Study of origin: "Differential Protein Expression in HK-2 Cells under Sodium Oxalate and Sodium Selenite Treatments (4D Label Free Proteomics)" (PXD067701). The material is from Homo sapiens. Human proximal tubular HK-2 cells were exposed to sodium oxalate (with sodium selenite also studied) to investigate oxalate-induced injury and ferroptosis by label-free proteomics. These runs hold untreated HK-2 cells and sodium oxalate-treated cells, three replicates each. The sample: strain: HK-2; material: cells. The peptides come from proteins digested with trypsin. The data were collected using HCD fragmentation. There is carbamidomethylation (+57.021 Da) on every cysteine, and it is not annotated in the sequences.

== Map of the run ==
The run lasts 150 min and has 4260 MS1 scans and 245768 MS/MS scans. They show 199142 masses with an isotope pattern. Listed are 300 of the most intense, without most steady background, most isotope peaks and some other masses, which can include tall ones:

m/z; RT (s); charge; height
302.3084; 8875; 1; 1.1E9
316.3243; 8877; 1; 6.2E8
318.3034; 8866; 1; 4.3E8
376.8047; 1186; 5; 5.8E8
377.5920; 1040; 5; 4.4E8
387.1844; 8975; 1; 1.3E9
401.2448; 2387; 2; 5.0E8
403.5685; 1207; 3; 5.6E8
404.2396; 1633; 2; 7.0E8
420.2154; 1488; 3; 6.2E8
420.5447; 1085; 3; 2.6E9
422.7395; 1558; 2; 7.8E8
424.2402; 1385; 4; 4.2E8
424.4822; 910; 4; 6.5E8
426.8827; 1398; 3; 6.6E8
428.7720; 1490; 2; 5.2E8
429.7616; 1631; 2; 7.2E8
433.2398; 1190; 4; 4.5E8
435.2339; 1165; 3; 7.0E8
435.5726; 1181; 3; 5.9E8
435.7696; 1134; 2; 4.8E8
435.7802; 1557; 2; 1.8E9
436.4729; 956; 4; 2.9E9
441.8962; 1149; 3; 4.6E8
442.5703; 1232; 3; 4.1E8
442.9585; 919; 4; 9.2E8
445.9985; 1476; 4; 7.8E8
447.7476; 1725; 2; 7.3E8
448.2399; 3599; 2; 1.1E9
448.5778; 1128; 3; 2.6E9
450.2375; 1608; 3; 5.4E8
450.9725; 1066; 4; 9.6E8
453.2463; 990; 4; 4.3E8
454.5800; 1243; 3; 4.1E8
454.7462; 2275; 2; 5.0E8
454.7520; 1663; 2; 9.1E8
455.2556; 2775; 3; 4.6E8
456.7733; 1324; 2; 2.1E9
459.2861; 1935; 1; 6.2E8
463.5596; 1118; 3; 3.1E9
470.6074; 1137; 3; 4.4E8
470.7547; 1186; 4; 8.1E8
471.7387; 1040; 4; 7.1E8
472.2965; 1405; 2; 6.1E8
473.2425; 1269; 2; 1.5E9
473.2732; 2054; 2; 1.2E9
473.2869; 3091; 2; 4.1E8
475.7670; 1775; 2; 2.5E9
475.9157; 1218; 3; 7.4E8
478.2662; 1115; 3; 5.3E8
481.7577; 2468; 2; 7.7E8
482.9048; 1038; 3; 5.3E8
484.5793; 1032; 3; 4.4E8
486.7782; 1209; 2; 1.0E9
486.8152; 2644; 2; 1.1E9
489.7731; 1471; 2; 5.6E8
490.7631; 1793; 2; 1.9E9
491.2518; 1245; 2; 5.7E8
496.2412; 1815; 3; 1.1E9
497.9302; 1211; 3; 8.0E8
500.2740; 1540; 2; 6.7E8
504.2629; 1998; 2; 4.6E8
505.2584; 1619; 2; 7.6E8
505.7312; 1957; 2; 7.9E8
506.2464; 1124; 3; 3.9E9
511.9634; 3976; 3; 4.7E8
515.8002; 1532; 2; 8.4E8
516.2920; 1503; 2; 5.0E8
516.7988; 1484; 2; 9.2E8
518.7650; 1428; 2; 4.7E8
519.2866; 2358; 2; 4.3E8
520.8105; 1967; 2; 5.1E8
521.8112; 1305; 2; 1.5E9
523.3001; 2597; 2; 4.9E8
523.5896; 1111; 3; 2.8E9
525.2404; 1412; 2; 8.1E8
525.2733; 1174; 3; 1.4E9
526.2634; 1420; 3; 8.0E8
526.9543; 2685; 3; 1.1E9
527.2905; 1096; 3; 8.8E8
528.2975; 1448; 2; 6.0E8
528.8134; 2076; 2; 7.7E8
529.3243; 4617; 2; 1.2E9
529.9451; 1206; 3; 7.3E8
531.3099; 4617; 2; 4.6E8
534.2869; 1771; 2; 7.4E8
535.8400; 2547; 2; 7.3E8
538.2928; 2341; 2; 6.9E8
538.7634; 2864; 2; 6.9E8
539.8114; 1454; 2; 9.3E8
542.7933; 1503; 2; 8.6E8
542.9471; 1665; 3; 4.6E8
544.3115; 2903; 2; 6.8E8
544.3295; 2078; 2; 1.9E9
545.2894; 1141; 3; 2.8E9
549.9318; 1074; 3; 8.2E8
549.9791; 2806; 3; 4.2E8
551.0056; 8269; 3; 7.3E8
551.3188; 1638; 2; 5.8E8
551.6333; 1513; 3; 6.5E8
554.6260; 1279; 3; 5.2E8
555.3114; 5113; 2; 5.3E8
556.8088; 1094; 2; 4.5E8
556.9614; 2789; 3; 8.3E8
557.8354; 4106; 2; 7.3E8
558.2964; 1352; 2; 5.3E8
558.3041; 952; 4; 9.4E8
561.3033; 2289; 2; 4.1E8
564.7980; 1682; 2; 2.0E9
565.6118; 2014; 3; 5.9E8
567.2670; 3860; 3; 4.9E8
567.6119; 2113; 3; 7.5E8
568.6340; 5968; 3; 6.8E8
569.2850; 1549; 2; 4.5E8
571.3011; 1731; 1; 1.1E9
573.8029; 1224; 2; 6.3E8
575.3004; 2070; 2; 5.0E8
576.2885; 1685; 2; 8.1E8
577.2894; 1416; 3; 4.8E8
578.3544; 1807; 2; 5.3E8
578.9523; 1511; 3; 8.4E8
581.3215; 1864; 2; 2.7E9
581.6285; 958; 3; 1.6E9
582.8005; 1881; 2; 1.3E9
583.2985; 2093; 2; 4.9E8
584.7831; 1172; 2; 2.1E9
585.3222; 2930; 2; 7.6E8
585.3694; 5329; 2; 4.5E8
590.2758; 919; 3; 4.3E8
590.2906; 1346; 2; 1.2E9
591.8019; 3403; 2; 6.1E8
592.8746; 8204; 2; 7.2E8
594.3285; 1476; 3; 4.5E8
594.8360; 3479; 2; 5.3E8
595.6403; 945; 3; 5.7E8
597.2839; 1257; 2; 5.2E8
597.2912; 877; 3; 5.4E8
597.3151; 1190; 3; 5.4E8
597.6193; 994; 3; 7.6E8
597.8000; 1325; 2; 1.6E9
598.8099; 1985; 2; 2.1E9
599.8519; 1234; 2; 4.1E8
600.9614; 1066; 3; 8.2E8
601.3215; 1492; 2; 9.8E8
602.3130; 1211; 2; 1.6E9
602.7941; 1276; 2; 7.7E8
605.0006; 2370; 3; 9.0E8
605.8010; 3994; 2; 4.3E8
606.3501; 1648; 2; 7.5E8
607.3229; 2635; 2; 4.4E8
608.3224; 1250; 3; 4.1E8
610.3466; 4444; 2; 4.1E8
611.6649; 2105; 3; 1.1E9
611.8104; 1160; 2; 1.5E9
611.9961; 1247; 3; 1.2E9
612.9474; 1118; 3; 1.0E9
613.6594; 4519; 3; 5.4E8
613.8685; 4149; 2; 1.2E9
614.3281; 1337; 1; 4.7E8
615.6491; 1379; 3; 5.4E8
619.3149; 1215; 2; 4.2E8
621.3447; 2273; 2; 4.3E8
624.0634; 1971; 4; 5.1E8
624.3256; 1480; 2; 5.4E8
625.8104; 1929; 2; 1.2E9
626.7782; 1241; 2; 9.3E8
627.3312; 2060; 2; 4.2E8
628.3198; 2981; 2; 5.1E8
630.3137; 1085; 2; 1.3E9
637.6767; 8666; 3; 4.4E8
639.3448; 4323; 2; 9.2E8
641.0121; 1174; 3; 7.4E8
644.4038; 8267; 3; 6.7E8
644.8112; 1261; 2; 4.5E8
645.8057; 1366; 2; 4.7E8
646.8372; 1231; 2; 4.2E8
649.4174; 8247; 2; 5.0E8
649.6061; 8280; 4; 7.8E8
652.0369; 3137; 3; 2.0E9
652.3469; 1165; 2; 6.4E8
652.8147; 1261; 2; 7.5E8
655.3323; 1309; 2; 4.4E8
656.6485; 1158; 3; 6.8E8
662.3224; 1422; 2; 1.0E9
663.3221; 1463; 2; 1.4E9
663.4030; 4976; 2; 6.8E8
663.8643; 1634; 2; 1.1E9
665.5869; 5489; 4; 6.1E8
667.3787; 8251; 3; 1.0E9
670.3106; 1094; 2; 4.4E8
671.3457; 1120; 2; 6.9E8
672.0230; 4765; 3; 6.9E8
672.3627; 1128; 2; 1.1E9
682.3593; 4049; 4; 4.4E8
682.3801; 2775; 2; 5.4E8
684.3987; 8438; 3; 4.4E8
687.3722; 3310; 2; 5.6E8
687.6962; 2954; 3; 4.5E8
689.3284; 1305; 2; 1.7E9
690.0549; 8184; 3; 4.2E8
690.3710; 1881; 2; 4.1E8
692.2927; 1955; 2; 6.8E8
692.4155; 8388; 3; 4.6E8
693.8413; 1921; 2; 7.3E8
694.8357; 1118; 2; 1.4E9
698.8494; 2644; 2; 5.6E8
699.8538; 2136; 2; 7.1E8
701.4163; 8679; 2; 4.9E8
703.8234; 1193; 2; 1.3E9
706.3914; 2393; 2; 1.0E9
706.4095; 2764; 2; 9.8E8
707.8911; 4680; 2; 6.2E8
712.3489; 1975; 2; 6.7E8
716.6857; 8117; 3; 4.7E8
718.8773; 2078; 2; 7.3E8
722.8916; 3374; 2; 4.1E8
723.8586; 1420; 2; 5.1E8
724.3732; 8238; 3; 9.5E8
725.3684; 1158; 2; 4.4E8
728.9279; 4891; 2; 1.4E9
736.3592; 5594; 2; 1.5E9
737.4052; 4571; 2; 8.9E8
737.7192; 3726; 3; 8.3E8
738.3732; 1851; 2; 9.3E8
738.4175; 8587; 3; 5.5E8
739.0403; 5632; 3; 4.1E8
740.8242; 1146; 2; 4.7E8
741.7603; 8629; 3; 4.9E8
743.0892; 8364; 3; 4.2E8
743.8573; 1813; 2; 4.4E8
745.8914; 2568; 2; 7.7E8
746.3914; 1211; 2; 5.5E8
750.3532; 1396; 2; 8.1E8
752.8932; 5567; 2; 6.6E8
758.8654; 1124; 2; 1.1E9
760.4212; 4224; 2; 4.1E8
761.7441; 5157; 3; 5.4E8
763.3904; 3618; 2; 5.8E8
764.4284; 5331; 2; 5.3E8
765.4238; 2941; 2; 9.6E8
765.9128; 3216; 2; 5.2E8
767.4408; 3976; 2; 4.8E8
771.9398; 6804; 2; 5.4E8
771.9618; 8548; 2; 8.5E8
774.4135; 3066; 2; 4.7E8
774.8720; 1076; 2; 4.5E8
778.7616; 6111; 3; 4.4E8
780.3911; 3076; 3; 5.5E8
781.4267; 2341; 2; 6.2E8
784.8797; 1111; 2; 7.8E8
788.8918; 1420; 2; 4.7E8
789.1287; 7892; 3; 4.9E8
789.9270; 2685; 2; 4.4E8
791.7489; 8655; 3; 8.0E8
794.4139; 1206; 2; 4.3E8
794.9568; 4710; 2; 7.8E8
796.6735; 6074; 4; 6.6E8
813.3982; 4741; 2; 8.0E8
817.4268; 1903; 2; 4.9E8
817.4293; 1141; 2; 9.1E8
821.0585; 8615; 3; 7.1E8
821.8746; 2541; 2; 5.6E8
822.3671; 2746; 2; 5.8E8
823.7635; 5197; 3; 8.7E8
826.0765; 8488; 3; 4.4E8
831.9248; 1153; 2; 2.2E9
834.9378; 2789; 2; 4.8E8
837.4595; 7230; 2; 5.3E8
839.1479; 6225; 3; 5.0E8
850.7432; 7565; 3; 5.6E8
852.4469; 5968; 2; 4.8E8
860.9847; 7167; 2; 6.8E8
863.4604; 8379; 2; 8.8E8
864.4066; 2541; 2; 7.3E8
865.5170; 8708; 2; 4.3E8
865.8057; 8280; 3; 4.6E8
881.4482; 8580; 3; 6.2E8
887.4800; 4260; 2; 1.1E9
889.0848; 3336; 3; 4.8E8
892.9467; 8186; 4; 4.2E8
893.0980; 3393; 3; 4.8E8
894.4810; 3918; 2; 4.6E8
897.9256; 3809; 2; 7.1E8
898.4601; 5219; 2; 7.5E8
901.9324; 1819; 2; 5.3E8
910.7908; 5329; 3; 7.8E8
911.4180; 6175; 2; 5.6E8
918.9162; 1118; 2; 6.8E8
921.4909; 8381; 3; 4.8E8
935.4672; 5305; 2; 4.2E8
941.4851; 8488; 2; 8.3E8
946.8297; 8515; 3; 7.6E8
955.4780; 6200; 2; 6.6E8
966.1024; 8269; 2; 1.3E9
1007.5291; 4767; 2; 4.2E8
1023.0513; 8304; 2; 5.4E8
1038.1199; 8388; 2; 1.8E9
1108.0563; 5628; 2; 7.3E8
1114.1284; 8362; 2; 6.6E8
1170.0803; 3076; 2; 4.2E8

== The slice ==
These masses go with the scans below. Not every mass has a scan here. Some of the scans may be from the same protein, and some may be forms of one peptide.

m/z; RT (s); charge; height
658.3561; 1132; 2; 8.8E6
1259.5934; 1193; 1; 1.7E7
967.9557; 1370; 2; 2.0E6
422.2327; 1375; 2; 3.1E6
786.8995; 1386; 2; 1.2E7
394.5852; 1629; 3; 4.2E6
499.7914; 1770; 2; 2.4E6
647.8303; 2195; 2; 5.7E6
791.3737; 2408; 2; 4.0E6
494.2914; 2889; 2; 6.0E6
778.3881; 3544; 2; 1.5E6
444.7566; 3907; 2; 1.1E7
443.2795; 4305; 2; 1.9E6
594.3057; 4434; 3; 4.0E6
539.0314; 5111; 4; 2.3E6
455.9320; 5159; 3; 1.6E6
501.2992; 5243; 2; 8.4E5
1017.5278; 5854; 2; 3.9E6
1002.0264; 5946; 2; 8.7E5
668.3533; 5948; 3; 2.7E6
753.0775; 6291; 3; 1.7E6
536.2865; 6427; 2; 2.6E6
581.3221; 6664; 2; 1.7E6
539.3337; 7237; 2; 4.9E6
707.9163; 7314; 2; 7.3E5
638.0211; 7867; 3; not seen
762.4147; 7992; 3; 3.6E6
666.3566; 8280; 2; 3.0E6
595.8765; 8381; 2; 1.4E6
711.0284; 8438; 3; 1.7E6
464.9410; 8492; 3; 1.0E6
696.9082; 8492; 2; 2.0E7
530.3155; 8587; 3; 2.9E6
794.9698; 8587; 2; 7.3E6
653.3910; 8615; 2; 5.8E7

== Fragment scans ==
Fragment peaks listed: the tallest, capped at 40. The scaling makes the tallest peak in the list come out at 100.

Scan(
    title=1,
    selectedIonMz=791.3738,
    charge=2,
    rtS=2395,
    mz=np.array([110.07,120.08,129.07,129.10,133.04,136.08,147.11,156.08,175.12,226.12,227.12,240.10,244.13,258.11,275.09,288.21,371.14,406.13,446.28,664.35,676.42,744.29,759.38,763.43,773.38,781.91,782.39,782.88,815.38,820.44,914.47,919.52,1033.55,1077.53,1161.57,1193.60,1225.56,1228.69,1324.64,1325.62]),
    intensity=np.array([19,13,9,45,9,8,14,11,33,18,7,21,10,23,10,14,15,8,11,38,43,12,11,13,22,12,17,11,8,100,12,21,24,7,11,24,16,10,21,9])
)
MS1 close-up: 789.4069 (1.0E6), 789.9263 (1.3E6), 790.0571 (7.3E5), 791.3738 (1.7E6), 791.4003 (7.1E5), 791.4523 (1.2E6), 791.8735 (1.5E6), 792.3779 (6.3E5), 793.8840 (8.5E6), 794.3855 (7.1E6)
Proposed sequence: EQMCNVGVSMGLTR, 99%
Source protein: Guanine nucleotide-binding protein-like 3 (GNL3, Q9BVP2)
Ions assigned:
- Imm-C(cam), 133.04
- y1, 175.12
- internal GVS-H2O, 226.12
- b2-H2O, 240.10
- internal GVS, 244.13
- b2, 258.11
- internal CN, 275.09
- b3-H2O, 371.14
- y4, 446.28
- y6, 664.35
- b6-H2O, 744.29
- y7, 763.43
- y8, 820.44
- y9, 919.52
- y10, 1033.55
- y11, 1193.60
- y12, 1324.64

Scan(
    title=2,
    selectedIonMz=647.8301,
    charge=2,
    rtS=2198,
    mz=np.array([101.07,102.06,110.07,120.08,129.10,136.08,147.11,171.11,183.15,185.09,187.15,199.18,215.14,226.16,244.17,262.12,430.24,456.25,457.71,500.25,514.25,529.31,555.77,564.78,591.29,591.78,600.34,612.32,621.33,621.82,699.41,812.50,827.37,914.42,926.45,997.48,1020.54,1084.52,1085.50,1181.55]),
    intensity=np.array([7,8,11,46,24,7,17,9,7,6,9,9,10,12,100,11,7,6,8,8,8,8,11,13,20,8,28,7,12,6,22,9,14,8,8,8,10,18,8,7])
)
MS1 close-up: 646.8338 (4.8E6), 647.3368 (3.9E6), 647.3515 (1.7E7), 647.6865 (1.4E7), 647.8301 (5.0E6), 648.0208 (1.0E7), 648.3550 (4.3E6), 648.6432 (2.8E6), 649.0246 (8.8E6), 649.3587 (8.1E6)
Proposed sequence: LPSAVYCIEDK, 99%
Source protein: U4/U6.U5 tri-snRNP-associated protein 1 (SART1, O43290)
Ions assigned:
- Imm-E, 102.06
- y1-H2O, 129.10
- Imm-Y, 136.08
- y1, 147.11
- a2, 183.15
- y10++, 591.29
- y6, 827.37
- y7, 926.45
- y8, 997.48
- y9, 1084.52
- y10, 1181.55

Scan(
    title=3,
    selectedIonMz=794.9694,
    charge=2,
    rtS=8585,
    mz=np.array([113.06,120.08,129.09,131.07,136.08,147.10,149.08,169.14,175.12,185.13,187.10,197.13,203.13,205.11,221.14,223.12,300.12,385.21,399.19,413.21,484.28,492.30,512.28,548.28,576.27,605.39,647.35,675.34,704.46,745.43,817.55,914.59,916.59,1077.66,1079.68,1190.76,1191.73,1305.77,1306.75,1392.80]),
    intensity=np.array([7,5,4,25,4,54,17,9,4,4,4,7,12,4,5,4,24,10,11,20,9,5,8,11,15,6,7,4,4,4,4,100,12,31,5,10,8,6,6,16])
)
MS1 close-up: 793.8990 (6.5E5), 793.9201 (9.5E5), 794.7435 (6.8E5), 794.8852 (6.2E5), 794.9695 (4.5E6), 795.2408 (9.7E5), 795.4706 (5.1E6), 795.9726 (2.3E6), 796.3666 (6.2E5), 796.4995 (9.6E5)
Proposed sequence: VPSDLYPLVLGFLR, 99%
Source protein: Nucleolar and coiled-body phosphoprotein 1 (NOLC1, Q14978)
Ions assigned:
- Imm-F, 120.08
- Imm-Y, 136.08
- a2, 169.14
- y1, 175.12
- b2, 197.13
- internal PSD, 300.12
- b4, 399.19
- internal PSDL, 413.21
- a5, 484.28
- y4, 492.30
- b5, 512.28
- internal PSDLY, 576.27
- y5, 605.39
- a6, 647.35
- b6, 675.34
- y6, 704.46
- y13++, 745.43
- y7, 817.55
- y8, 914.59
- y9, 1077.66
- y11, 1305.77
- y12, 1392.80

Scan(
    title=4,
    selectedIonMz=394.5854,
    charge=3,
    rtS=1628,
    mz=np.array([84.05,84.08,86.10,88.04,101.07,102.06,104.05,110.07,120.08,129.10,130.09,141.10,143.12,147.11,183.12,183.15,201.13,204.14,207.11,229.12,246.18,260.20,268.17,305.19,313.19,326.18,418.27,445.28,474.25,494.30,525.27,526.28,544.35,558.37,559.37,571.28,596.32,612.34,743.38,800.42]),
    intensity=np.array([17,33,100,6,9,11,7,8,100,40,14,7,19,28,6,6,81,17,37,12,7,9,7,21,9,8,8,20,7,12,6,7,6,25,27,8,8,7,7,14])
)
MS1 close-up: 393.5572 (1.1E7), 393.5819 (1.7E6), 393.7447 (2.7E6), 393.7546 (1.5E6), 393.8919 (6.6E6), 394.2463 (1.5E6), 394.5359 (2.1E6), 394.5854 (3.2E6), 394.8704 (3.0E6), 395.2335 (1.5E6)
Proposed sequence: GLKPLEVNAIK, 75%
Source protein: U4/U6.U5 tri-snRNP-associated protein 1 (SART1, O43290), if the peptide is right
Ions assigned:
- Imm-E-H2O, 84.05
- Imm-K-NH3, 84.08
- Imm-L/I, 86.10
- Imm-E, 102.06
- y1-H2O, 129.10
- y1-NH3, 130.09
- b3-H2O++, 141.10
- a2, 143.12
- y1, 147.11
- y2, 260.20
- y4, 445.28
- y5, 544.35

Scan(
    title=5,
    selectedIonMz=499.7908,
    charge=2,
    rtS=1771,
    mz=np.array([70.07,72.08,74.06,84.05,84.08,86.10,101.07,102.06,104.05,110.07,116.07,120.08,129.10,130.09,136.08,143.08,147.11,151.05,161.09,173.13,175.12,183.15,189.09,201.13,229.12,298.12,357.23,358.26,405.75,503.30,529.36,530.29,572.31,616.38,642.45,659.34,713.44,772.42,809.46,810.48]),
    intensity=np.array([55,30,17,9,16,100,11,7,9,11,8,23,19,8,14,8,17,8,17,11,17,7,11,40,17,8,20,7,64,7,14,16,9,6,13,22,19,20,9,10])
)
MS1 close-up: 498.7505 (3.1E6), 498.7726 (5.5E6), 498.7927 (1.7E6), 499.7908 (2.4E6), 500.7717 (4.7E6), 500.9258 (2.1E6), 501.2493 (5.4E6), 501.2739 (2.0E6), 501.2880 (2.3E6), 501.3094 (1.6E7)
Proposed sequence: STPPLSALGR, 99%
Source protein: Integrator complex subunit 1 (INTS1, Q8N201)
Ions assigned:
- Imm-P, 70.07
- Imm-T, 74.06
- Imm-L/I, 86.10
- a2, 161.09
- internal LS-CO, 173.13
- y1, 175.12
- b2, 189.09
- internal LS, 201.13
- y8++, 405.75
- y5, 503.30
- y6, 616.38
- y7, 713.44

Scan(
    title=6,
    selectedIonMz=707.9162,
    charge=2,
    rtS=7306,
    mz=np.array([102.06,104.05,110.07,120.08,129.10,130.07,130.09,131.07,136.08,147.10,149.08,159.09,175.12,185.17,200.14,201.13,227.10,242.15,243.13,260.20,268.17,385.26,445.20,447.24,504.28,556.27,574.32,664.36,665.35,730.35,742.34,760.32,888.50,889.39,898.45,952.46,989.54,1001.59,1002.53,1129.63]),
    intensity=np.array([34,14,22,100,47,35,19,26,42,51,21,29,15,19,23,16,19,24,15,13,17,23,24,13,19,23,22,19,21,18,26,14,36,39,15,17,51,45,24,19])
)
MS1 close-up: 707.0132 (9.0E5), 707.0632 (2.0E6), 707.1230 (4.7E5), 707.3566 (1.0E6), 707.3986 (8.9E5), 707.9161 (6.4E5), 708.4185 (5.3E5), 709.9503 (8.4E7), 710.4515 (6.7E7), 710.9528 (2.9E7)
Proposed sequence: ATIQLDFQLPIR, 80%
Source protein: Threonine--tRNA ligase 1, cytoplasmic (TARS1, P26639) (or a close relative), if the peptide is right
Ions assigned:
- Imm-F, 120.08
- y1, 175.12
- b3-H2O, 268.17
- y3, 385.26
- y7, 888.50
- y8, 1001.59
- y9, 1129.63

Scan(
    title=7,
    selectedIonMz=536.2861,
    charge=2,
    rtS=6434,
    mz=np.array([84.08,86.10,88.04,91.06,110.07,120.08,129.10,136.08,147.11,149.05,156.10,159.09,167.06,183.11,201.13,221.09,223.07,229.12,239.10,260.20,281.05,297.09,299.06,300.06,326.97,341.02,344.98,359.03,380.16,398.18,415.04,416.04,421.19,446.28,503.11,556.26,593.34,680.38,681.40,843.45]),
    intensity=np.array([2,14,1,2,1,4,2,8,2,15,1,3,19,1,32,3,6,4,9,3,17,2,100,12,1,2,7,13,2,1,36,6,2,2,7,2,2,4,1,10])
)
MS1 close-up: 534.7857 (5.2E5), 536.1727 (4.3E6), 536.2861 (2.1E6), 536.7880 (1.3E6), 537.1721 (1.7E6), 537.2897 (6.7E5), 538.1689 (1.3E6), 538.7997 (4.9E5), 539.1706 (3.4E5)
Proposed sequence: DIYSFWLK, 90%
Source protein: Nucleolar and coiled-body phosphoprotein 1 (NOLC1, Q14978)
Ions assigned:
- Imm-K-NH3, 84.08
- Imm-L/I, 86.10
- a1, 88.04
- Imm-F, 120.08
- y1-H2O, 129.10
- Imm-Y, 136.08
- y1, 147.11
- Imm-W, 159.09
- a2, 201.13
- b2, 229.12
- y2, 260.20
- internal SFW, 421.19
- y3, 446.28
- y4, 593.34
- y5, 680.38
- y6, 843.45

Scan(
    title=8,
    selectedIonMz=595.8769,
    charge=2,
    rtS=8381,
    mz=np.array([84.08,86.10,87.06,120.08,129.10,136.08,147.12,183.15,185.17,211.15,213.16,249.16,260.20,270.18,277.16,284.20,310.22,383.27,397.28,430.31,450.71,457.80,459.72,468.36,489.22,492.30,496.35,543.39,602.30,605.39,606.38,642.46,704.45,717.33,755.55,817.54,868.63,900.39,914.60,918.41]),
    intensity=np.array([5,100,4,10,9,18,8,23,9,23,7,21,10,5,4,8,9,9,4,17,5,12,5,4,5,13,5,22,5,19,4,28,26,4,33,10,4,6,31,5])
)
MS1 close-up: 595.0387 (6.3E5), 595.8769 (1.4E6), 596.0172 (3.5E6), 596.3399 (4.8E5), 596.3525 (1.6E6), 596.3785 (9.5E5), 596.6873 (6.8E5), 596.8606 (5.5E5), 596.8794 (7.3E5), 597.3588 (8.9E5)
Relative to scan 3, the neutral mass is about 398.18 Da lighter. Recurring here: scan 3's y4, y5, y6, y7 and y8. Moved by the same mass: that scan's b6 to 277.16 (b2 here).
Proposed sequence: LYPLVLGFLR, 99%
Source protein: Nucleolar and coiled-body phosphoprotein 1 (NOLC1, Q14978)
Ions assigned:
- Imm-L/I, 86.10
- Imm-F, 120.08
- Imm-Y, 136.08
- internal PL-CO, 183.15
- internal LV-CO, 185.17
- internal PL, 211.15
- internal LV, 213.16
- a2, 249.16
- internal VLG, 270.18
- b2, 277.16
- internal PLV, 310.22
- internal LVLG, 383.27
- y8++, 457.80
- y4, 492.30
- y5, 605.39
- y6, 704.45
- y7, 817.54
- y8, 914.60

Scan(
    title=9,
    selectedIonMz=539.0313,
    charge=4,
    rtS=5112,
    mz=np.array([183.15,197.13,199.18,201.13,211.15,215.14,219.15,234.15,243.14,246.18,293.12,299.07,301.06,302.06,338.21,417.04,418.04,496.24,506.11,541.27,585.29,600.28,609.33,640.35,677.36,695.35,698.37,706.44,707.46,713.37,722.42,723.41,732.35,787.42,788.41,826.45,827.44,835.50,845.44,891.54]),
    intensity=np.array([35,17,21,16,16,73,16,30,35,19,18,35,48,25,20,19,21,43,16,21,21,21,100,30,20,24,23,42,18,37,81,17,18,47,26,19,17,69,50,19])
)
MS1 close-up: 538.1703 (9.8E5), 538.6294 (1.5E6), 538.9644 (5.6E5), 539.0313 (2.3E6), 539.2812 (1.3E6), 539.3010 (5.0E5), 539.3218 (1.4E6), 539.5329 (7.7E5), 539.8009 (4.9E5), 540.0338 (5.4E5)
Proposed sequence: KKYDVDTLDMVFLDHWK, 60%
Source protein: Catechol O-methyltransferase (COMT, P21964), if the peptide is right
Ions assigned:
- y4, 585.29
- y5, 698.37
- b6-NH3, 732.35
- y6, 845.44

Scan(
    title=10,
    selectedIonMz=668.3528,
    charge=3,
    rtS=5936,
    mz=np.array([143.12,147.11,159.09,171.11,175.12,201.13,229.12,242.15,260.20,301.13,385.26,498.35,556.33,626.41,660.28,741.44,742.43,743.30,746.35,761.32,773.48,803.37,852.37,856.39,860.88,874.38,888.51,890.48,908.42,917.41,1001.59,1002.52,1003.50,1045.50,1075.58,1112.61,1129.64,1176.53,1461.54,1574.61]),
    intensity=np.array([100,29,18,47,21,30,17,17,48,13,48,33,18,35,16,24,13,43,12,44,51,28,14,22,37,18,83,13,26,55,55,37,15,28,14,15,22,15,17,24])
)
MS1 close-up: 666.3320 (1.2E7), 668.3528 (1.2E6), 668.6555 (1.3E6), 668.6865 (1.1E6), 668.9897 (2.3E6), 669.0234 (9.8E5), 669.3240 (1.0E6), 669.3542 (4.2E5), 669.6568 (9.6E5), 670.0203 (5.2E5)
Proposed sequence: YHQCATIQLDFQLPIR, 99%
Source protein: Threonine--tRNA ligase 1, cytoplasmic (TARS1, P26639) (or a close relative)
Ions assigned:
- y1, 175.12
- internal LD-CO, 201.13
- internal LD, 229.12
- internal IQ, 242.15
- b2, 301.13
- y3, 385.26
- y4, 498.35
- y9-H2O++, 556.33
- y5, 626.41
- b6-H2O, 743.30
- b6, 761.32
- y6, 773.48
- b7-H2O, 856.39
- y7, 888.51
- y8, 1001.59
- y9-NH3, 1112.61
- y9, 1129.64

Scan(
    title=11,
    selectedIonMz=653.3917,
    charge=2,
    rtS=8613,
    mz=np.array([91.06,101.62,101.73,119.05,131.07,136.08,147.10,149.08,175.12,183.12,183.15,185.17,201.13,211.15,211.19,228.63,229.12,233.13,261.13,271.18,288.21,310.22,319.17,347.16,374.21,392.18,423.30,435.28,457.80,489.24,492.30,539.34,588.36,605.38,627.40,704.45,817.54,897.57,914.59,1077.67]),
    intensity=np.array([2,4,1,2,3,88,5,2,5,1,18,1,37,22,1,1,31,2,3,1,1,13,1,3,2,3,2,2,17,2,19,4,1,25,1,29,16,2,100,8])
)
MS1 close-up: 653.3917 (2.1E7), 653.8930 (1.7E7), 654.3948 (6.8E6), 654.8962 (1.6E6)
Relative to scan 8, the neutral mass is about 115.03 Da heavier. Recurring here: scan 8's y4, y5, y6, y7, y8 and y8++. Shifted by that mass: that scan's b2 to 392.18 (b3 here).
Proposed sequence: DLYPLVLGFLR, 99%
Source protein: Nucleolar and coiled-body phosphoprotein 1 (NOLC1, Q14978)
Ions assigned:
- Imm-Y, 136.08
- y1, 175.12
- internal PL-CO, 183.15
- a2, 201.13
- internal PL, 211.15
- b2, 229.12
- internal YP-CO, 233.13
- internal YP, 261.13
- y2-NH3, 271.18
- y2, 288.21
- internal PLV, 310.22
- internal LYP, 374.21
- b3, 392.18
- internal PLVL, 423.30
- y8++, 457.80
- b4, 489.24
- y4, 492.30
- y9++, 539.34
- y5-NH3, 588.36
- y5, 605.38
- internal PLVLGF, 627.40
- y6, 704.45
- y7, 817.54
- y8-NH3, 897.57
- y8, 914.59
- y9, 1077.67

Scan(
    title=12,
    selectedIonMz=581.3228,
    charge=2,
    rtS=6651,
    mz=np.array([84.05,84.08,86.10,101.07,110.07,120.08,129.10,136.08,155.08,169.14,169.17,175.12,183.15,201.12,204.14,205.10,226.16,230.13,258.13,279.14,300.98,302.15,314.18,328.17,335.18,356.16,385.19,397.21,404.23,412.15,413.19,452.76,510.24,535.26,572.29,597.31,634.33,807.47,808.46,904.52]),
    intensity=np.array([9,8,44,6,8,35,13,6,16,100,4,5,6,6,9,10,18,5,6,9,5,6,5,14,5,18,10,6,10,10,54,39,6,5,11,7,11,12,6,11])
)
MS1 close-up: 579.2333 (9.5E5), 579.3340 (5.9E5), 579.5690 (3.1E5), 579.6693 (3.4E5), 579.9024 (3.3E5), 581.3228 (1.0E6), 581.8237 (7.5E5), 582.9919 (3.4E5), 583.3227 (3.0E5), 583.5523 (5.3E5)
Proposed sequence: AWPPIFFGAR, 65%
Source protein: Translocator protein (TSPO, P30536), if the peptide is right
Ions assigned:
- Imm-L/I, 86.10
- Imm-F, 120.08
- y1, 175.12
- a2, 230.13
- b2, 258.13
- y7++, 404.23
- y8++, 452.76
- y7, 807.47
- y8, 904.52

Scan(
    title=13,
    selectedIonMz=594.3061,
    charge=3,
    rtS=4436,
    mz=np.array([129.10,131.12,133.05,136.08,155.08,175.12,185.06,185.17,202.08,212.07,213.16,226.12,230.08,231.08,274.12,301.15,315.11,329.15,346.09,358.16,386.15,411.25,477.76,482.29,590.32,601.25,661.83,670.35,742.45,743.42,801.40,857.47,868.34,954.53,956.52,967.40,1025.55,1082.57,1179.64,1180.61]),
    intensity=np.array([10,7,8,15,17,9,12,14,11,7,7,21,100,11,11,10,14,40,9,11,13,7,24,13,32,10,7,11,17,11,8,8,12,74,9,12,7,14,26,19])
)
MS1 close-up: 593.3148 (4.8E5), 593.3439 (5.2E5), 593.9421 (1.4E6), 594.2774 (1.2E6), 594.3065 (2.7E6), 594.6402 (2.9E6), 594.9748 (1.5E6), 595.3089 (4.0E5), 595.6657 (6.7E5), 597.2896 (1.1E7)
Proposed sequence: DNVICPGAPDFLAHVR, 99%
Source protein: Catechol O-methyltransferase (COMT, P21964)
Ions assigned:
- Imm-C(cam), 133.05
- internal PG, 155.08
- y1, 175.12
- internal VI-CO, 185.17
- a2, 202.08
- b2-H2O, 212.07
- internal VI, 213.16
- internal PGA, 226.12
- b2, 230.08
- internal IC, 274.12
- a3, 301.15
- b3, 329.15
- internal CPGA, 386.15
- y3, 411.25
- y8++, 477.76
- y4, 482.29
- y11++, 590.32
- y12-NH3++, 661.83
- y12++, 670.35
- y6, 742.45
- y7, 857.47
- y8, 954.53
- y11, 1179.64

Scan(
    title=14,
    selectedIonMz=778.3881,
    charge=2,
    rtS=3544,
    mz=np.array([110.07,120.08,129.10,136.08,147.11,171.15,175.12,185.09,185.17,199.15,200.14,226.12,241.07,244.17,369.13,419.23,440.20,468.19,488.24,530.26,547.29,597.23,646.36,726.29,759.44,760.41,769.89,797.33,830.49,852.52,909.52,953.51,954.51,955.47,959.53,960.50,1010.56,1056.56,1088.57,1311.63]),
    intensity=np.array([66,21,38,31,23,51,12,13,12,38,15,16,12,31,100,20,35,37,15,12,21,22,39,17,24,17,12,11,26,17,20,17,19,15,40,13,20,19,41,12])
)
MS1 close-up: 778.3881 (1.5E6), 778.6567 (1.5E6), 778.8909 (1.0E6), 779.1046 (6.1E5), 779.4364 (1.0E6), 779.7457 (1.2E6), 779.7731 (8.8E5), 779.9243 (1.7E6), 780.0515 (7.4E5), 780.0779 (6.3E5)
Proposed sequence: CPQ(-17.03)VEEAIVQSGQK, 70%
Source protein: Guanine nucleotide-binding protein-like 3 (GNL3, Q9BVP2), if the peptide is right
Ions assigned:
- y1-H2O, 129.10
- y1, 147.11
- b3, 369.13
- y4, 419.23
- a4, 440.20
- b4, 468.19
- y5-NH3, 530.26
- y5, 547.29
- b5, 597.23
- y6, 646.36
- b6, 726.29
- y7, 759.44
- b7, 797.33
- y8, 830.49
- y9, 959.53
- y10, 1088.57

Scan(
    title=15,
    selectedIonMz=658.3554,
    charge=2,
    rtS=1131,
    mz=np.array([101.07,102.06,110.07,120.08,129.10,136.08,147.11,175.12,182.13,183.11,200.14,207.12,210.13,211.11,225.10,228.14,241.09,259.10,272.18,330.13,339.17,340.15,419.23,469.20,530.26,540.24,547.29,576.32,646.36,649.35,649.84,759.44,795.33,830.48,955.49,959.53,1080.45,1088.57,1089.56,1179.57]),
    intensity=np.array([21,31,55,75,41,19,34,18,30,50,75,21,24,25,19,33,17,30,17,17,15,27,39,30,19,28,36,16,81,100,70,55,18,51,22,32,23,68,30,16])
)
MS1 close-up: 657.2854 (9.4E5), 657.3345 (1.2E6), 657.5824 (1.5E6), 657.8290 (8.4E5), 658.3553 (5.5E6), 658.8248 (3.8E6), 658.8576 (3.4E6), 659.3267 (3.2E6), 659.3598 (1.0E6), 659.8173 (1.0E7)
Proposed sequence: QVEEAIVQSGQK, 99%
Source protein: Guanine nucleotide-binding protein-like 3 (GNL3, Q9BVP2)
Ions assigned:
- a1, 101.07
- Imm-E, 102.06
- y1-H2O, 129.10
- y1, 147.11
- a2, 200.14
- b2-H2O, 210.13
- b2-NH3, 211.11
- b2, 228.14
- internal EE-H2O, 241.09
- internal EE, 259.10
- internal EEA, 330.13
- b3-H2O, 339.17
- b3-NH3, 340.15
- y4, 419.23
- b4-NH3, 469.20
- y5-NH3, 530.26
- b5-NH3, 540.24
- y5, 547.29
- y6, 646.36
- prec-H2O++, 649.35
- prec-NH3++, 649.84
- y7, 759.44
- y8, 830.48
- y9, 959.53
- y10, 1088.57

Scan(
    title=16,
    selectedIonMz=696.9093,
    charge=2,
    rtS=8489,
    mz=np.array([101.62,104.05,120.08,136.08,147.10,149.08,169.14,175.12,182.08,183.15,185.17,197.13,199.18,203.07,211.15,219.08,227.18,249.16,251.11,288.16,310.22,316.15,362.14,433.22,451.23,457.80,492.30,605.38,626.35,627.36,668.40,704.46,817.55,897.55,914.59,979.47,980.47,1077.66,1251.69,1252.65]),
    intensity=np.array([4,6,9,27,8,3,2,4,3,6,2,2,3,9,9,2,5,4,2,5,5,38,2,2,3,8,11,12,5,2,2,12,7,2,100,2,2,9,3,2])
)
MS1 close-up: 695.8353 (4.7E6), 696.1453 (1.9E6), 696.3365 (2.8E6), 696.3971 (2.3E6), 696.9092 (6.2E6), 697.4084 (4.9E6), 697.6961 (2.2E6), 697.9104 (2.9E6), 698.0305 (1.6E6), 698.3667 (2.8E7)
Against scan 11, the neutral mass is about 87.04 Da heavier. Recurring here: that scan's y1, y4, y5, y6, y8, y8++ and y9. Shifted by that mass: scan 11's b2 to 316.15 (b3 here).
Proposed sequence: SDLYPLVLGFLR, 99%
Source protein: Nucleolar and coiled-body phosphoprotein 1 (NOLC1, Q14978)
Ions assigned:
- Imm-F, 120.08
- Imm-Y, 136.08
- y1, 175.12
- internal PL-CO, 183.15
- b2, 203.07
- internal PL, 211.15
- a3, 288.16
- internal PLV, 310.22
- b3, 316.15
- y8++, 457.80
- y4, 492.30
- y5, 605.38
- y6, 704.46
- y8, 914.59
- y9, 1077.66

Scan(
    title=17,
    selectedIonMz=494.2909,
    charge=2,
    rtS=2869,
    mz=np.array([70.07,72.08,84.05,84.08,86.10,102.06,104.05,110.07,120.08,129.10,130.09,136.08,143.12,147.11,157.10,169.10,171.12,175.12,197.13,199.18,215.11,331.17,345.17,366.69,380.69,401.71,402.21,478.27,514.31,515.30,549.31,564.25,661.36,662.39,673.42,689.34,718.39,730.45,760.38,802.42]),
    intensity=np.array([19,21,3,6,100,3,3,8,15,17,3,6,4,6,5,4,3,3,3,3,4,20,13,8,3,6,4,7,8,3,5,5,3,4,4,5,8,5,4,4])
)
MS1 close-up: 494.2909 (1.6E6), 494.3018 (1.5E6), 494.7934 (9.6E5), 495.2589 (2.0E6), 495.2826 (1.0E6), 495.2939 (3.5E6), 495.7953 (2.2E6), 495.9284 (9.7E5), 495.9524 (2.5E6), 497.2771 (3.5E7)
Proposed sequence: GVIGFPNVGK, 70%
Source protein: Guanine nucleotide-binding protein-like 3 (GNL3, Q9BVP2), if the peptide is right
Ions assigned:
- Imm-P, 70.07
- Imm-V, 72.08
- Imm-K-NH3, 84.08
- Imm-L/I, 86.10
- Imm-F, 120.08
- a2, 129.10
- y1-NH3, 130.09
- internal IG-CO, 143.12
- y1, 147.11
- b2, 157.10
- internal IG, 171.12
- y5, 514.31
- y6, 661.36
- y7, 718.39

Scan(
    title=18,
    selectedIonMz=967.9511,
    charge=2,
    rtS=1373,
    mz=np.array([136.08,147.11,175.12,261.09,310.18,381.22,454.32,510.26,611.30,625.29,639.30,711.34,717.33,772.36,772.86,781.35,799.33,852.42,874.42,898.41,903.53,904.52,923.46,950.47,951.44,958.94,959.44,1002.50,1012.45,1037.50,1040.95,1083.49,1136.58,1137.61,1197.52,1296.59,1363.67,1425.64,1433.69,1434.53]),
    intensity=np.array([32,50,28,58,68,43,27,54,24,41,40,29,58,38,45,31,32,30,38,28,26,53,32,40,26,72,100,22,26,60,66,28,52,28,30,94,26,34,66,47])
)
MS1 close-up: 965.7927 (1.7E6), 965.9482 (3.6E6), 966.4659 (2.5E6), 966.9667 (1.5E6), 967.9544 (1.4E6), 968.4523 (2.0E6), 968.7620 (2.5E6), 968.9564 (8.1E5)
Proposed sequence: EMIQHCVNANIDEAYK, 99%
Source protein: Replication factor C subunit 2 (RFC2, P35250)
Ions assigned:
- Imm-Y, 136.08
- y1, 147.11
- b2, 261.09
- y2, 310.18
- y3, 381.22
- y4, 510.26
- a5, 611.30
- y5, 625.29
- b5, 639.30
- y12++, 717.33
- y13-H2O++, 772.36
- y13-NH3++, 772.86
- y13++, 781.35
- b6, 799.33
- y7, 852.42
- b7, 898.41
- y8, 923.46
- prec-H2O++, 958.94
- prec-NH3++, 959.44
- b8, 1012.45
- y9, 1037.50
- b9, 1083.49
- y10, 1136.58
- b10, 1197.52
- y11, 1296.59
- b12, 1425.64
- y12, 1433.69

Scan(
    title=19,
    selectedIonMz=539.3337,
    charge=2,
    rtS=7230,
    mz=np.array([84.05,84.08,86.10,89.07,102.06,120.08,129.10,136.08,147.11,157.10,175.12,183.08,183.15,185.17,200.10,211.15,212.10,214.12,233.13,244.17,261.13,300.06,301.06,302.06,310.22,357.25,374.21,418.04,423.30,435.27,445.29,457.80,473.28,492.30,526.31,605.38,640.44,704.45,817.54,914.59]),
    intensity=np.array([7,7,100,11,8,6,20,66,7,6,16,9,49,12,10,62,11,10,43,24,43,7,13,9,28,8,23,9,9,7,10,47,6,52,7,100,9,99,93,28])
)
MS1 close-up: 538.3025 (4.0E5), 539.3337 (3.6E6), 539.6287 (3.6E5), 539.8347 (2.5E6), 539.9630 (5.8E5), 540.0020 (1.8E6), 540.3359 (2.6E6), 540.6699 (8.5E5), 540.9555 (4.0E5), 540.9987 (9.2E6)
Against scan 8, this peptide measures about 113.09 Da lighter. Recurring here: that scan's y4, y5, y6, y7, y8 and y8++.
Proposed sequence: YPLVLGFLR, 99%
Source protein: Nucleolar and coiled-body phosphoprotein 1 (NOLC1, Q14978)
Ions assigned:
- Imm-L/I, 86.10
- Imm-F, 120.08
- Imm-Y, 136.08
- y1, 175.12
- internal PL-CO, 183.15
- internal PL, 211.15
- a2, 233.13
- b2, 261.13
- internal PLV, 310.22
- b3, 374.21
- internal PLVL, 423.30
- y3, 435.27
- a4, 445.29
- y8++, 457.80
- b4, 473.28
- y4, 492.30
- y5, 605.38
- y6, 704.45
- y7, 817.54
- y8, 914.59

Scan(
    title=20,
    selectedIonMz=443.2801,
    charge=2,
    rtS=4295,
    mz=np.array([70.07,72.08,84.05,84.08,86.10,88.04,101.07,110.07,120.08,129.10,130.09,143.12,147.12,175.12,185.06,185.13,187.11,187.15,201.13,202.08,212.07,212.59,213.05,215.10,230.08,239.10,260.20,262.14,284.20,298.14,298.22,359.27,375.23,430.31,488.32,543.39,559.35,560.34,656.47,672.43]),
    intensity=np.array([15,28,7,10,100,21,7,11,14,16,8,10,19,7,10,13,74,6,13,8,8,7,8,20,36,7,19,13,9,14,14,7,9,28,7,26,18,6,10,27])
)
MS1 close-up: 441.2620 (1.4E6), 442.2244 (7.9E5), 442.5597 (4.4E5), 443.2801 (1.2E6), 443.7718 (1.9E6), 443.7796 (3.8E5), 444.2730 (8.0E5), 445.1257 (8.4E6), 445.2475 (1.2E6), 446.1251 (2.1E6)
Proposed sequence: DNILAVLK, 99%
Source protein: Endoplasmic reticulum metallopeptidase 1 (ERMP1, Q7Z2K6)
Ions assigned:
- Imm-V, 72.08
- Imm-K-NH3, 84.08
- Imm-L/I, 86.10
- a1, 88.04
- y1-H2O, 129.10
- y1-NH3, 130.09
- y1, 147.12
- internal LA, 185.13
- a2, 202.08
- b2-H2O, 212.07
- b2-NH3, 213.05
- b2, 230.08
- y2, 260.20
- internal LAV, 284.20
- internal ILA, 298.22
- y3, 359.27
- y4, 430.31
- y5, 543.39
- y6, 656.47

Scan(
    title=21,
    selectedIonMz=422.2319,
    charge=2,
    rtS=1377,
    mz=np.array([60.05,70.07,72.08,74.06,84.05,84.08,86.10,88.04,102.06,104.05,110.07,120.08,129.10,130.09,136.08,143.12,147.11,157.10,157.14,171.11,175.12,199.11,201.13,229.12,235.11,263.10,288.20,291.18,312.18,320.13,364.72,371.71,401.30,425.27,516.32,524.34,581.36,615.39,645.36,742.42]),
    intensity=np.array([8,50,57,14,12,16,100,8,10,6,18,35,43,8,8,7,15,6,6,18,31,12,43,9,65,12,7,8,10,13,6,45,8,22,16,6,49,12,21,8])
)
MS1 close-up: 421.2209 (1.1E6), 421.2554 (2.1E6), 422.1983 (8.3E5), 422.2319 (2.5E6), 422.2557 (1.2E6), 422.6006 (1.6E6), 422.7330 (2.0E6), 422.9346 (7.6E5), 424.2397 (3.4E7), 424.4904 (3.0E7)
Proposed sequence: DFGVLHR, 99%
Source protein: Threonine--tRNA ligase 1, cytoplasmic (TARS1, P26639) (or a close relative)
Ions assigned:
- Imm-V, 72.08
- Imm-L/I, 86.10
- a1, 88.04
- Imm-H, 110.07
- Imm-F, 120.08
- internal GV-CO, 129.10
- internal GV, 157.10
- y1, 175.12
- a2, 235.11
- b2, 263.10
- y5++, 291.18
- y2, 312.18
- b3, 320.13
- y6++, 364.72
- y3, 425.27
- y4, 524.34
- y5, 581.36

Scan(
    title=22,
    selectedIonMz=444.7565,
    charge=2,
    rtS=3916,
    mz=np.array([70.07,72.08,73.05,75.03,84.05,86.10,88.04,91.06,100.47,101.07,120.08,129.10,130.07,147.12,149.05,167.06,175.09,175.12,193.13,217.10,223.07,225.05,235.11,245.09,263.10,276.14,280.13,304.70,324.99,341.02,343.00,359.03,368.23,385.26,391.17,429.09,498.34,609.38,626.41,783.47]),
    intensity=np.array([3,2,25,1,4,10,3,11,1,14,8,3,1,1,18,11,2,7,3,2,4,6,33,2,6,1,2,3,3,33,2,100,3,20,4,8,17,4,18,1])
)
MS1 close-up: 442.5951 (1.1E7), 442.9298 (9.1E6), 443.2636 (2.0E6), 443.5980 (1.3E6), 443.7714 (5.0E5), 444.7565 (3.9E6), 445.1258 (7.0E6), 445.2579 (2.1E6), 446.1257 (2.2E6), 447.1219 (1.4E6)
Relative to scan 10, this peptide measures about 1114.54 Da lighter. The peaks in common include scan 10's y1, y3, y4 and y5.
Proposed sequence: DFQLPIR, 80%; else DFQLPLR, 15%
Leucine and isoleucine cannot be told apart here.
Source protein: Threonine--tRNA ligase 1, cytoplasmic (TARS1, P26639) (or a close relative)
Ions assigned (best match):
- Imm-P, 70.07
- Imm-Q-NH3, 84.05
- Imm-L/I, 86.10
- a1, 88.04
- Imm-Q, 101.07
- Imm-F, 120.08
- y1, 175.12
- a2, 235.11
- b2-H2O, 245.09
- b2, 263.10
- y3-NH3, 368.23
- y3, 385.26
- b3, 391.17
- y4, 498.34
- y5-NH3, 609.38
- y5, 626.41

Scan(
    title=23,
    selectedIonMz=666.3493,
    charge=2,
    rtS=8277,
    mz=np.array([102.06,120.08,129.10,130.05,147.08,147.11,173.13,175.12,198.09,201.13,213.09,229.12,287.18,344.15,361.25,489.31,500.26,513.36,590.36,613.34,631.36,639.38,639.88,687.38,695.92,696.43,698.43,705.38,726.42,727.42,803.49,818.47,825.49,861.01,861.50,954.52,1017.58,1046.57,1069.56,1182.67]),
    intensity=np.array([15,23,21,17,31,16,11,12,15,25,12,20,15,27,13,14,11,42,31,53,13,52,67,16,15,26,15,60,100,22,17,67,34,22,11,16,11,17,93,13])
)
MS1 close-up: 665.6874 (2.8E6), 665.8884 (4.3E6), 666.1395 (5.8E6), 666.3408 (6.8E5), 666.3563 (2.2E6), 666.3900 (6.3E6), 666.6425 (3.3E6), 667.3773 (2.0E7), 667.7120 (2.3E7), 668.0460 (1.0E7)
Proposed sequence: none found

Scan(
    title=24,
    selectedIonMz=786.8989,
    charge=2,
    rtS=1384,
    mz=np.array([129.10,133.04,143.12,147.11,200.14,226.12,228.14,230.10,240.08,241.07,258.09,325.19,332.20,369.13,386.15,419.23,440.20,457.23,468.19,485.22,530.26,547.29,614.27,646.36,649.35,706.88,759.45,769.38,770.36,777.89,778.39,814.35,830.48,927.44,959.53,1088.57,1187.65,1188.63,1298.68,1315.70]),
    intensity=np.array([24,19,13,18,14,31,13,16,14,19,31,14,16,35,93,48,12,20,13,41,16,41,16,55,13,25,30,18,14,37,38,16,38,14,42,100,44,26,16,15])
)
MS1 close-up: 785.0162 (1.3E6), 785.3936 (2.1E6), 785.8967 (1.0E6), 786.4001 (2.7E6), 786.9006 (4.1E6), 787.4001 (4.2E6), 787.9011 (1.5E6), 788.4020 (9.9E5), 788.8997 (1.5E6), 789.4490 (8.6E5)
Relative to scan 15, this peptide measures about 257.09 Da heavier. Recurring here: scan 15's y1, y4, y5, y6, y7, y8, y9 and y10. Moved by the same mass: scan 15's b2 to 485.22 (b4 here).
Proposed sequence: CPQVEEAIVQSGQK, 99%
Source protein: Guanine nucleotide-binding protein-like 3 (GNL3, Q9BVP2)
Ions assigned:
- y1-H2O, 129.10
- a1, 133.04
- y1, 147.11
- internal QV-CO, 200.14
- internal PQ, 226.12
- internal QV, 228.14
- a2, 230.10
- b2-H2O, 240.08
- b2, 258.09
- internal PQV, 325.19
- y3, 332.20
- b3-NH3, 369.13
- b3, 386.15
- y4, 419.23
- a4, 457.23
- b4-NH3, 468.19
- b4, 485.22
- y5-NH3, 530.26
- y5, 547.29
- b5, 614.27
- y6, 646.36
- y12-H2O++, 649.35
- y13++, 706.88
- y7, 759.45
- prec-H2O++, 777.89
- prec-NH3++, 778.39
- b7, 814.35
- y8, 830.48
- b8, 927.44
- y9, 959.53
- y10, 1088.57
- y11, 1187.65
- y12-NH3, 1298.68
- y12, 1315.70

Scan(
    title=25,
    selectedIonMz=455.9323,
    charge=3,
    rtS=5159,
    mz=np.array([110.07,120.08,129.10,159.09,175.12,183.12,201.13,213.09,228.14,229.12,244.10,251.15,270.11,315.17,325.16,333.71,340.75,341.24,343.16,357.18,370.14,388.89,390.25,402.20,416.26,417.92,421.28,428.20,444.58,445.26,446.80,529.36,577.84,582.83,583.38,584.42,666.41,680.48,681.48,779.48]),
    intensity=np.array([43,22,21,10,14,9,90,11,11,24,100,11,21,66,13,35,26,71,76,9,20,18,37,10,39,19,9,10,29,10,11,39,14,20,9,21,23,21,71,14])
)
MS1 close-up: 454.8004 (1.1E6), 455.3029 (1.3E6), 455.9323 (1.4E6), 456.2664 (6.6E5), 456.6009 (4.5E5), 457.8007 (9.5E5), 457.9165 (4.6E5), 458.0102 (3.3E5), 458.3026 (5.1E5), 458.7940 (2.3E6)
Proposed sequence: NPDFLLHIIQR, 99%
Source protein: Integrator complex subunit 1 (INTS1, Q8N201)
Ions assigned:
- Imm-H, 110.07
- Imm-F, 120.08
- y1, 175.12
- y5++, 333.71
- y6++, 390.25
- y3, 416.26
- y10+++, 417.92
- y7++, 446.80
- y4, 529.36
- y9++, 577.84
- y5, 666.41
- y6, 779.48

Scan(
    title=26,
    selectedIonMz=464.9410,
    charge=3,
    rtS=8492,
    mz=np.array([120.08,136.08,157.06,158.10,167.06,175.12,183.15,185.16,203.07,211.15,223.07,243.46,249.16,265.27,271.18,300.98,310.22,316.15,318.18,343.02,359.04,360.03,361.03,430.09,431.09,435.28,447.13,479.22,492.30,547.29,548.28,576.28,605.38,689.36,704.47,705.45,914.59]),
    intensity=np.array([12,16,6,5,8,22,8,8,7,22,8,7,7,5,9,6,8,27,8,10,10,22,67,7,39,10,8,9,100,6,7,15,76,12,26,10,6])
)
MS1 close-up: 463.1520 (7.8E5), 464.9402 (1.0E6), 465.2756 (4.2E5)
Same neutral mass as scan 16, at another charge and at about the same time. Shared peaks include scan 16's b2, b3, y1, y4, y5 and y8.
Proposed sequence: SDLYPLVLGFLR, 99%
Source protein: Nucleolar and coiled-body phosphoprotein 1 (NOLC1, Q14978)
Ions assigned:
- Imm-F, 120.08
- Imm-Y, 136.08
- y1-NH3, 158.10
- y1, 175.12
- internal PL-CO, 183.15
- b2, 203.07
- internal PL, 211.15
- y2-NH3, 271.18
- b3, 316.15
- internal LGF, 318.18
- y3, 435.28
- b4, 479.22
- y4, 492.30
- a5, 548.28
- b5, 576.28
- y5, 605.38
- b6, 689.36
- y8, 914.59

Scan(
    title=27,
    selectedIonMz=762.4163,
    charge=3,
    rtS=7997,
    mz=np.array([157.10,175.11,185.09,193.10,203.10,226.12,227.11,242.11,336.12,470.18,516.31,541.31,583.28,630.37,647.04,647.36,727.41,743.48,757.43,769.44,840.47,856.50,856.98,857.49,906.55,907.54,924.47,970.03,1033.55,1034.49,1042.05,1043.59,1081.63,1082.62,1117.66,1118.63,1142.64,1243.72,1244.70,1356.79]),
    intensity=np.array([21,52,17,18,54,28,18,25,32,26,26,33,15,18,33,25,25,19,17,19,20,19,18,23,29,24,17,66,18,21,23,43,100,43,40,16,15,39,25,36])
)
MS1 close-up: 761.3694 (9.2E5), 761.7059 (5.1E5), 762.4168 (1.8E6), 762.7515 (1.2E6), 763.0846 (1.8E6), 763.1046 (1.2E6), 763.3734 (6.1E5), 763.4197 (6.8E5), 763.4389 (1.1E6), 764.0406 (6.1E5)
Proposed sequence: TTGSPENEILTVHYLLEQIK, 90%
Source protein: Endoplasmic reticulum metallopeptidase 1 (ERMP1, Q7Z2K6)
Ions assigned:
- a2, 175.11
- b2-H2O, 185.09
- b2, 203.10
- b3-H2O, 242.11
- internal PENEI, 583.28
- y5, 630.37
- y6, 743.48
- y14++, 856.98
- y14++ M+1, 857.49
- y16++, 970.03
- y18-NH3++, 1033.55
- y18++, 1042.05
- y8, 1043.59
- y9, 1142.64
- y10, 1243.72
- y11, 1356.79

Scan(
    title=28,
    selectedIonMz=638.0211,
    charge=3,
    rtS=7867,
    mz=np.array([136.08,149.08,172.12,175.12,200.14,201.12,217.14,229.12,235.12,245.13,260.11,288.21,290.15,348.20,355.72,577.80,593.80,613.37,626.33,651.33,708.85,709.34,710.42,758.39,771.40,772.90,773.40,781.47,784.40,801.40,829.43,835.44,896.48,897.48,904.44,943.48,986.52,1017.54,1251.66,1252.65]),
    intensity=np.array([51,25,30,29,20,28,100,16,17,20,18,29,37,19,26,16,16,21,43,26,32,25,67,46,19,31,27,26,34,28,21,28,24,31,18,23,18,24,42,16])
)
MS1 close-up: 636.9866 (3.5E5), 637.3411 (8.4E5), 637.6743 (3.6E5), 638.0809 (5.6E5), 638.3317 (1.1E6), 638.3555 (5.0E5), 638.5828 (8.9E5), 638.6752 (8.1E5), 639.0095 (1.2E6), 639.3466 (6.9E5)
Proposed sequence: NINEYLAVVDAPPLDLR, 90%
Source protein: FAD-dependent oxidoreductase domain-containing protein 1 (FOXRED1, Q96CU9)
Ions assigned:
- Imm-Y, 136.08
- y1, 175.12
- a2, 200.14
- y2, 288.21
- internal YLA, 348.20
- y6++, 355.72
- y5, 613.37
- y6, 710.42
- y7, 781.47
- y8, 896.48

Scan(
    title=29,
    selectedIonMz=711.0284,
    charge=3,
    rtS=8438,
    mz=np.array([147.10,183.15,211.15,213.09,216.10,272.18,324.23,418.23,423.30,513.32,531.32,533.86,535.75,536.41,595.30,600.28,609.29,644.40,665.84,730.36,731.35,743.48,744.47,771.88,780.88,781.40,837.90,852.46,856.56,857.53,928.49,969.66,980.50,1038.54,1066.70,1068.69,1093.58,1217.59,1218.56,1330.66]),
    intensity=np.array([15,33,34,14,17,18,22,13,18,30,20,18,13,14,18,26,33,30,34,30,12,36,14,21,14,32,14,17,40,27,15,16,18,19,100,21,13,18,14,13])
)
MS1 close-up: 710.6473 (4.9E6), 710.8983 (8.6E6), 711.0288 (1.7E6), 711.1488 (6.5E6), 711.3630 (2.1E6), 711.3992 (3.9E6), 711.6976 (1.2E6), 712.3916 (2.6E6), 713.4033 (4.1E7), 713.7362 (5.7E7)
Proposed sequence: FDPSASLDFLWACIHVPR, 60%
Source protein: Integrator complex subunit 1 (INTS1, Q8N201), if the peptide is right
Ions assigned:
- y2, 272.18
- y6, 781.40
- y7, 852.46
- y8, 1038.54

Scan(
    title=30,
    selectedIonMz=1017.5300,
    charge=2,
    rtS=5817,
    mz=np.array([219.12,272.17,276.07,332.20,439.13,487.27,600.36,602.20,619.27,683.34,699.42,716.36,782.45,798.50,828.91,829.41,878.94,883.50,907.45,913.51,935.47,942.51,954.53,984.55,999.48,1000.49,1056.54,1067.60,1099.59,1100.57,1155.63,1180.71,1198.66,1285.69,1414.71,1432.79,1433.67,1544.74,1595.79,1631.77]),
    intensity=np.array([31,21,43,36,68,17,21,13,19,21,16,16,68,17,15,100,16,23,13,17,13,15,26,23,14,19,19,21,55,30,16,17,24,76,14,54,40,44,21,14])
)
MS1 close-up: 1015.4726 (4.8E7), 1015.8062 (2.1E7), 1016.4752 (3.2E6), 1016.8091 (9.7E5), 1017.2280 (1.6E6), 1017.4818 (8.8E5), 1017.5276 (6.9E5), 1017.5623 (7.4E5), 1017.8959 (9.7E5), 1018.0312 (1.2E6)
Proposed sequence: PSAAGINLMIGSTRYGDGPR with an M+1 precursor, 20%; else FALACN(+0.98)ASDKIIEPIQSR, 15%
More than one sequence is compatible with the scan.
Ions assigned (best match):
- y2, 272.17

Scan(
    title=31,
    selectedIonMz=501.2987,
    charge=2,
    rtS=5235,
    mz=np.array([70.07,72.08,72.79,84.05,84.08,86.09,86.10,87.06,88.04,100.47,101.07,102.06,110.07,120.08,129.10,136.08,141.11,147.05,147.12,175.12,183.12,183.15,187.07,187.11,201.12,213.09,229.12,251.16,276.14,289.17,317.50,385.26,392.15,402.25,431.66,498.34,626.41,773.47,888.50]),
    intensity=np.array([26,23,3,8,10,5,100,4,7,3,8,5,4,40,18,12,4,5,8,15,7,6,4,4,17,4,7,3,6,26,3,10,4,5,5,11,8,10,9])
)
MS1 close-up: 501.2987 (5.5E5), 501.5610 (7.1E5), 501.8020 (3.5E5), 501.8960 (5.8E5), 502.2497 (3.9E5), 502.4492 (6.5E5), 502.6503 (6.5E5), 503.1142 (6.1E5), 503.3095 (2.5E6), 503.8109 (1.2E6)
Against scan 10, the neutral mass is about 1001.45 Da lighter. Recurring here: that scan's y1, y3, y4, y5, y6 and y7.
Proposed sequence: LDFQLPIR, 80%; else LDFQLPLR, 15%
Leucine and isoleucine cannot be told apart here.
Source protein: Threonine--tRNA ligase 1, cytoplasmic (TARS1, P26639) (or a close relative)
Ions assigned (best match):
- Imm-P, 70.07
- Imm-Q-NH3, 84.05
- Imm-L/I, 86.10
- Imm-D, 88.04
- Imm-Q, 101.07
- Imm-F, 120.08
- y1, 175.12
- a2, 201.12
- b2, 229.12
- internal FQ, 276.14
- y3, 385.26
- y4, 498.34
- y5, 626.41
- y6, 773.47
- y7, 888.50

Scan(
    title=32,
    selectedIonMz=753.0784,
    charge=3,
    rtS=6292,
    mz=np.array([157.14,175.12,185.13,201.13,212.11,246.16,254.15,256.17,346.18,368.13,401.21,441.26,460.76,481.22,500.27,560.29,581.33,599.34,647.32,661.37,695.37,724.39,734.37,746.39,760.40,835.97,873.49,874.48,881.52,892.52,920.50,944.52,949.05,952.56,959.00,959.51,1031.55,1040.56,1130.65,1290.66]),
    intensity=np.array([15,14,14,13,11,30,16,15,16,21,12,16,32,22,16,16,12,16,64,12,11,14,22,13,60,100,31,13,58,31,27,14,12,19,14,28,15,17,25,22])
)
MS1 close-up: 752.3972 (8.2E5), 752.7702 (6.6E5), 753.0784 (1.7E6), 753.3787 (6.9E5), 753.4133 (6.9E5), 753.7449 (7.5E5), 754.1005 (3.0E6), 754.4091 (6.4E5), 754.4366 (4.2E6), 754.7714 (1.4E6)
Proposed sequence: ASIEVVKPMEAASAILSQADAR, 99%
Source protein: Guanine nucleotide-binding protein-like 3 (GNL3, Q9BVP2)
Ions assigned:
- y1, 175.12
- y2, 246.16
- b3-H2O, 254.15
- b4, 401.21
- b5, 500.27
- y5, 560.29
- b6-H2O, 581.33
- b6, 599.34
- y6, 647.32
- y7, 760.40
- y8, 873.49
- y18-NH3++, 920.50
- y9, 944.52
- y10, 1031.55

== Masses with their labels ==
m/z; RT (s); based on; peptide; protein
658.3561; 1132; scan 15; QVEEAIVQSGQK; GNL3
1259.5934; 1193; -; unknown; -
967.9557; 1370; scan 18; EMIQHCVNANIDEAYK; RFC2
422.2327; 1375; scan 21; DFGVLHR; TARS1 (or a close relative)
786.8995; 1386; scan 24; CPQVEEAIVQSGQK; GNL3
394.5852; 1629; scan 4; GLKPLEVNAIK (uncertain); SART1, if the peptide is right
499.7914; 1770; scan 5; STPPLSALGR; INTS1
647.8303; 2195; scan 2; LPSAVYCIEDK; SART1
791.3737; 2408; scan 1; EQMCNVGVSMGLTR; GNL3
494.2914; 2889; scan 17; GVIGFPNVGK (uncertain); GNL3, if the peptide is right
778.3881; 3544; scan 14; CPQ(-17.03)VEEAIVQSGQK (uncertain); GNL3, if the peptide is right
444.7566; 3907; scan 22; DFQLPIR (I or L uncertain); TARS1 (or a close relative)
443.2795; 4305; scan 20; DNILAVLK; ERMP1
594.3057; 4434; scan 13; DNVICPGAPDFLAHVR; COMT
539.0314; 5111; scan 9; KKYDVDTLDMVFLDHWK (uncertain); COMT, if the peptide is right
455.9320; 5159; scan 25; NPDFLLHIIQR; INTS1
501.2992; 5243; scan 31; LDFQLPIR (I or L uncertain); TARS1 (or a close relative)
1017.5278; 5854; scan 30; PSAAGINLMIGSTRYGDGPR with an M+1 precursor (only a guess); -
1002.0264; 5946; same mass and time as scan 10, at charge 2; YHQCATIQLDFQLPIR; TARS1 (or a close relative)
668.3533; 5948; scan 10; YHQCATIQLDFQLPIR; TARS1 (or a close relative)
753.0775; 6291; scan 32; ASIEVVKPMEAASAILSQADAR; GNL3
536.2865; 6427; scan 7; DIYSFWLK; NOLC1
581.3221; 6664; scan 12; AWPPIFFGAR (uncertain); TSPO, if the peptide is right
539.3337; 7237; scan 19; YPLVLGFLR; NOLC1
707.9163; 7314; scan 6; ATIQLDFQLPIR (uncertain); TARS1 (or a close relative), if the peptide is right
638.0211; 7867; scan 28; NINEYLAVVDAPPLDLR; FOXRED1
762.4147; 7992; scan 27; TTGSPENEILTVHYLLEQIK; ERMP1
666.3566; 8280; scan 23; unknown; -
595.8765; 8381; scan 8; LYPLVLGFLR; NOLC1
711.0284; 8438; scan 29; FDPSASLDFLWACIHVPR (uncertain); INTS1, if the peptide is right
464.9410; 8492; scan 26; SDLYPLVLGFLR; NOLC1
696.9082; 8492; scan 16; SDLYPLVLGFLR; NOLC1
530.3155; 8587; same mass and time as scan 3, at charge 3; VPSDLYPLVLGFLR; NOLC1
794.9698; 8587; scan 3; VPSDLYPLVLGFLR; NOLC1
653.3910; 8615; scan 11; DLYPLVLGFLR; NOLC1

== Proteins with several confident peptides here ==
- Scans 1, 15, 24 and 32: 4 peptides of Guanine nucleotide-binding protein-like 3 (GNL3, Q9BVP2). These scans cover residues 158-171, 277-290 and 326-347 of its 549 residues. Scans 14 and 17 may belong here too.
- Scans 3, 7, 8, 11, 16, 19 and 26: 6 peptides of Nucleolar and coiled-body phosphoprotein 1 (NOLC1, Q14978). These scans cover residues 10-23 and 52-59 of its 699 residues.
- Scans 5 and 25: 2 peptides of Integrator complex subunit 1 (INTS1, Q8N201). These scans cover residues 82-91 and 871-881 of its 2190 residues. Scan 29 may belong here too.
- Scans 10, 21, 22 and 31: 4 peptides of Threonine--tRNA ligase 1, cytoplasmic (TARS1, P26639). These scans cover residues 436-442 and 555-570 of its 723 residues. Each could also come from a close relative. Scan 6 may belong here too.
- Scans 20 and 27: 2 peptides of Endoplasmic reticulum metallopeptidase 1 (ERMP1, Q7Z2K6). These scans cover residues 126-145 and 373-380 of its 904 residues.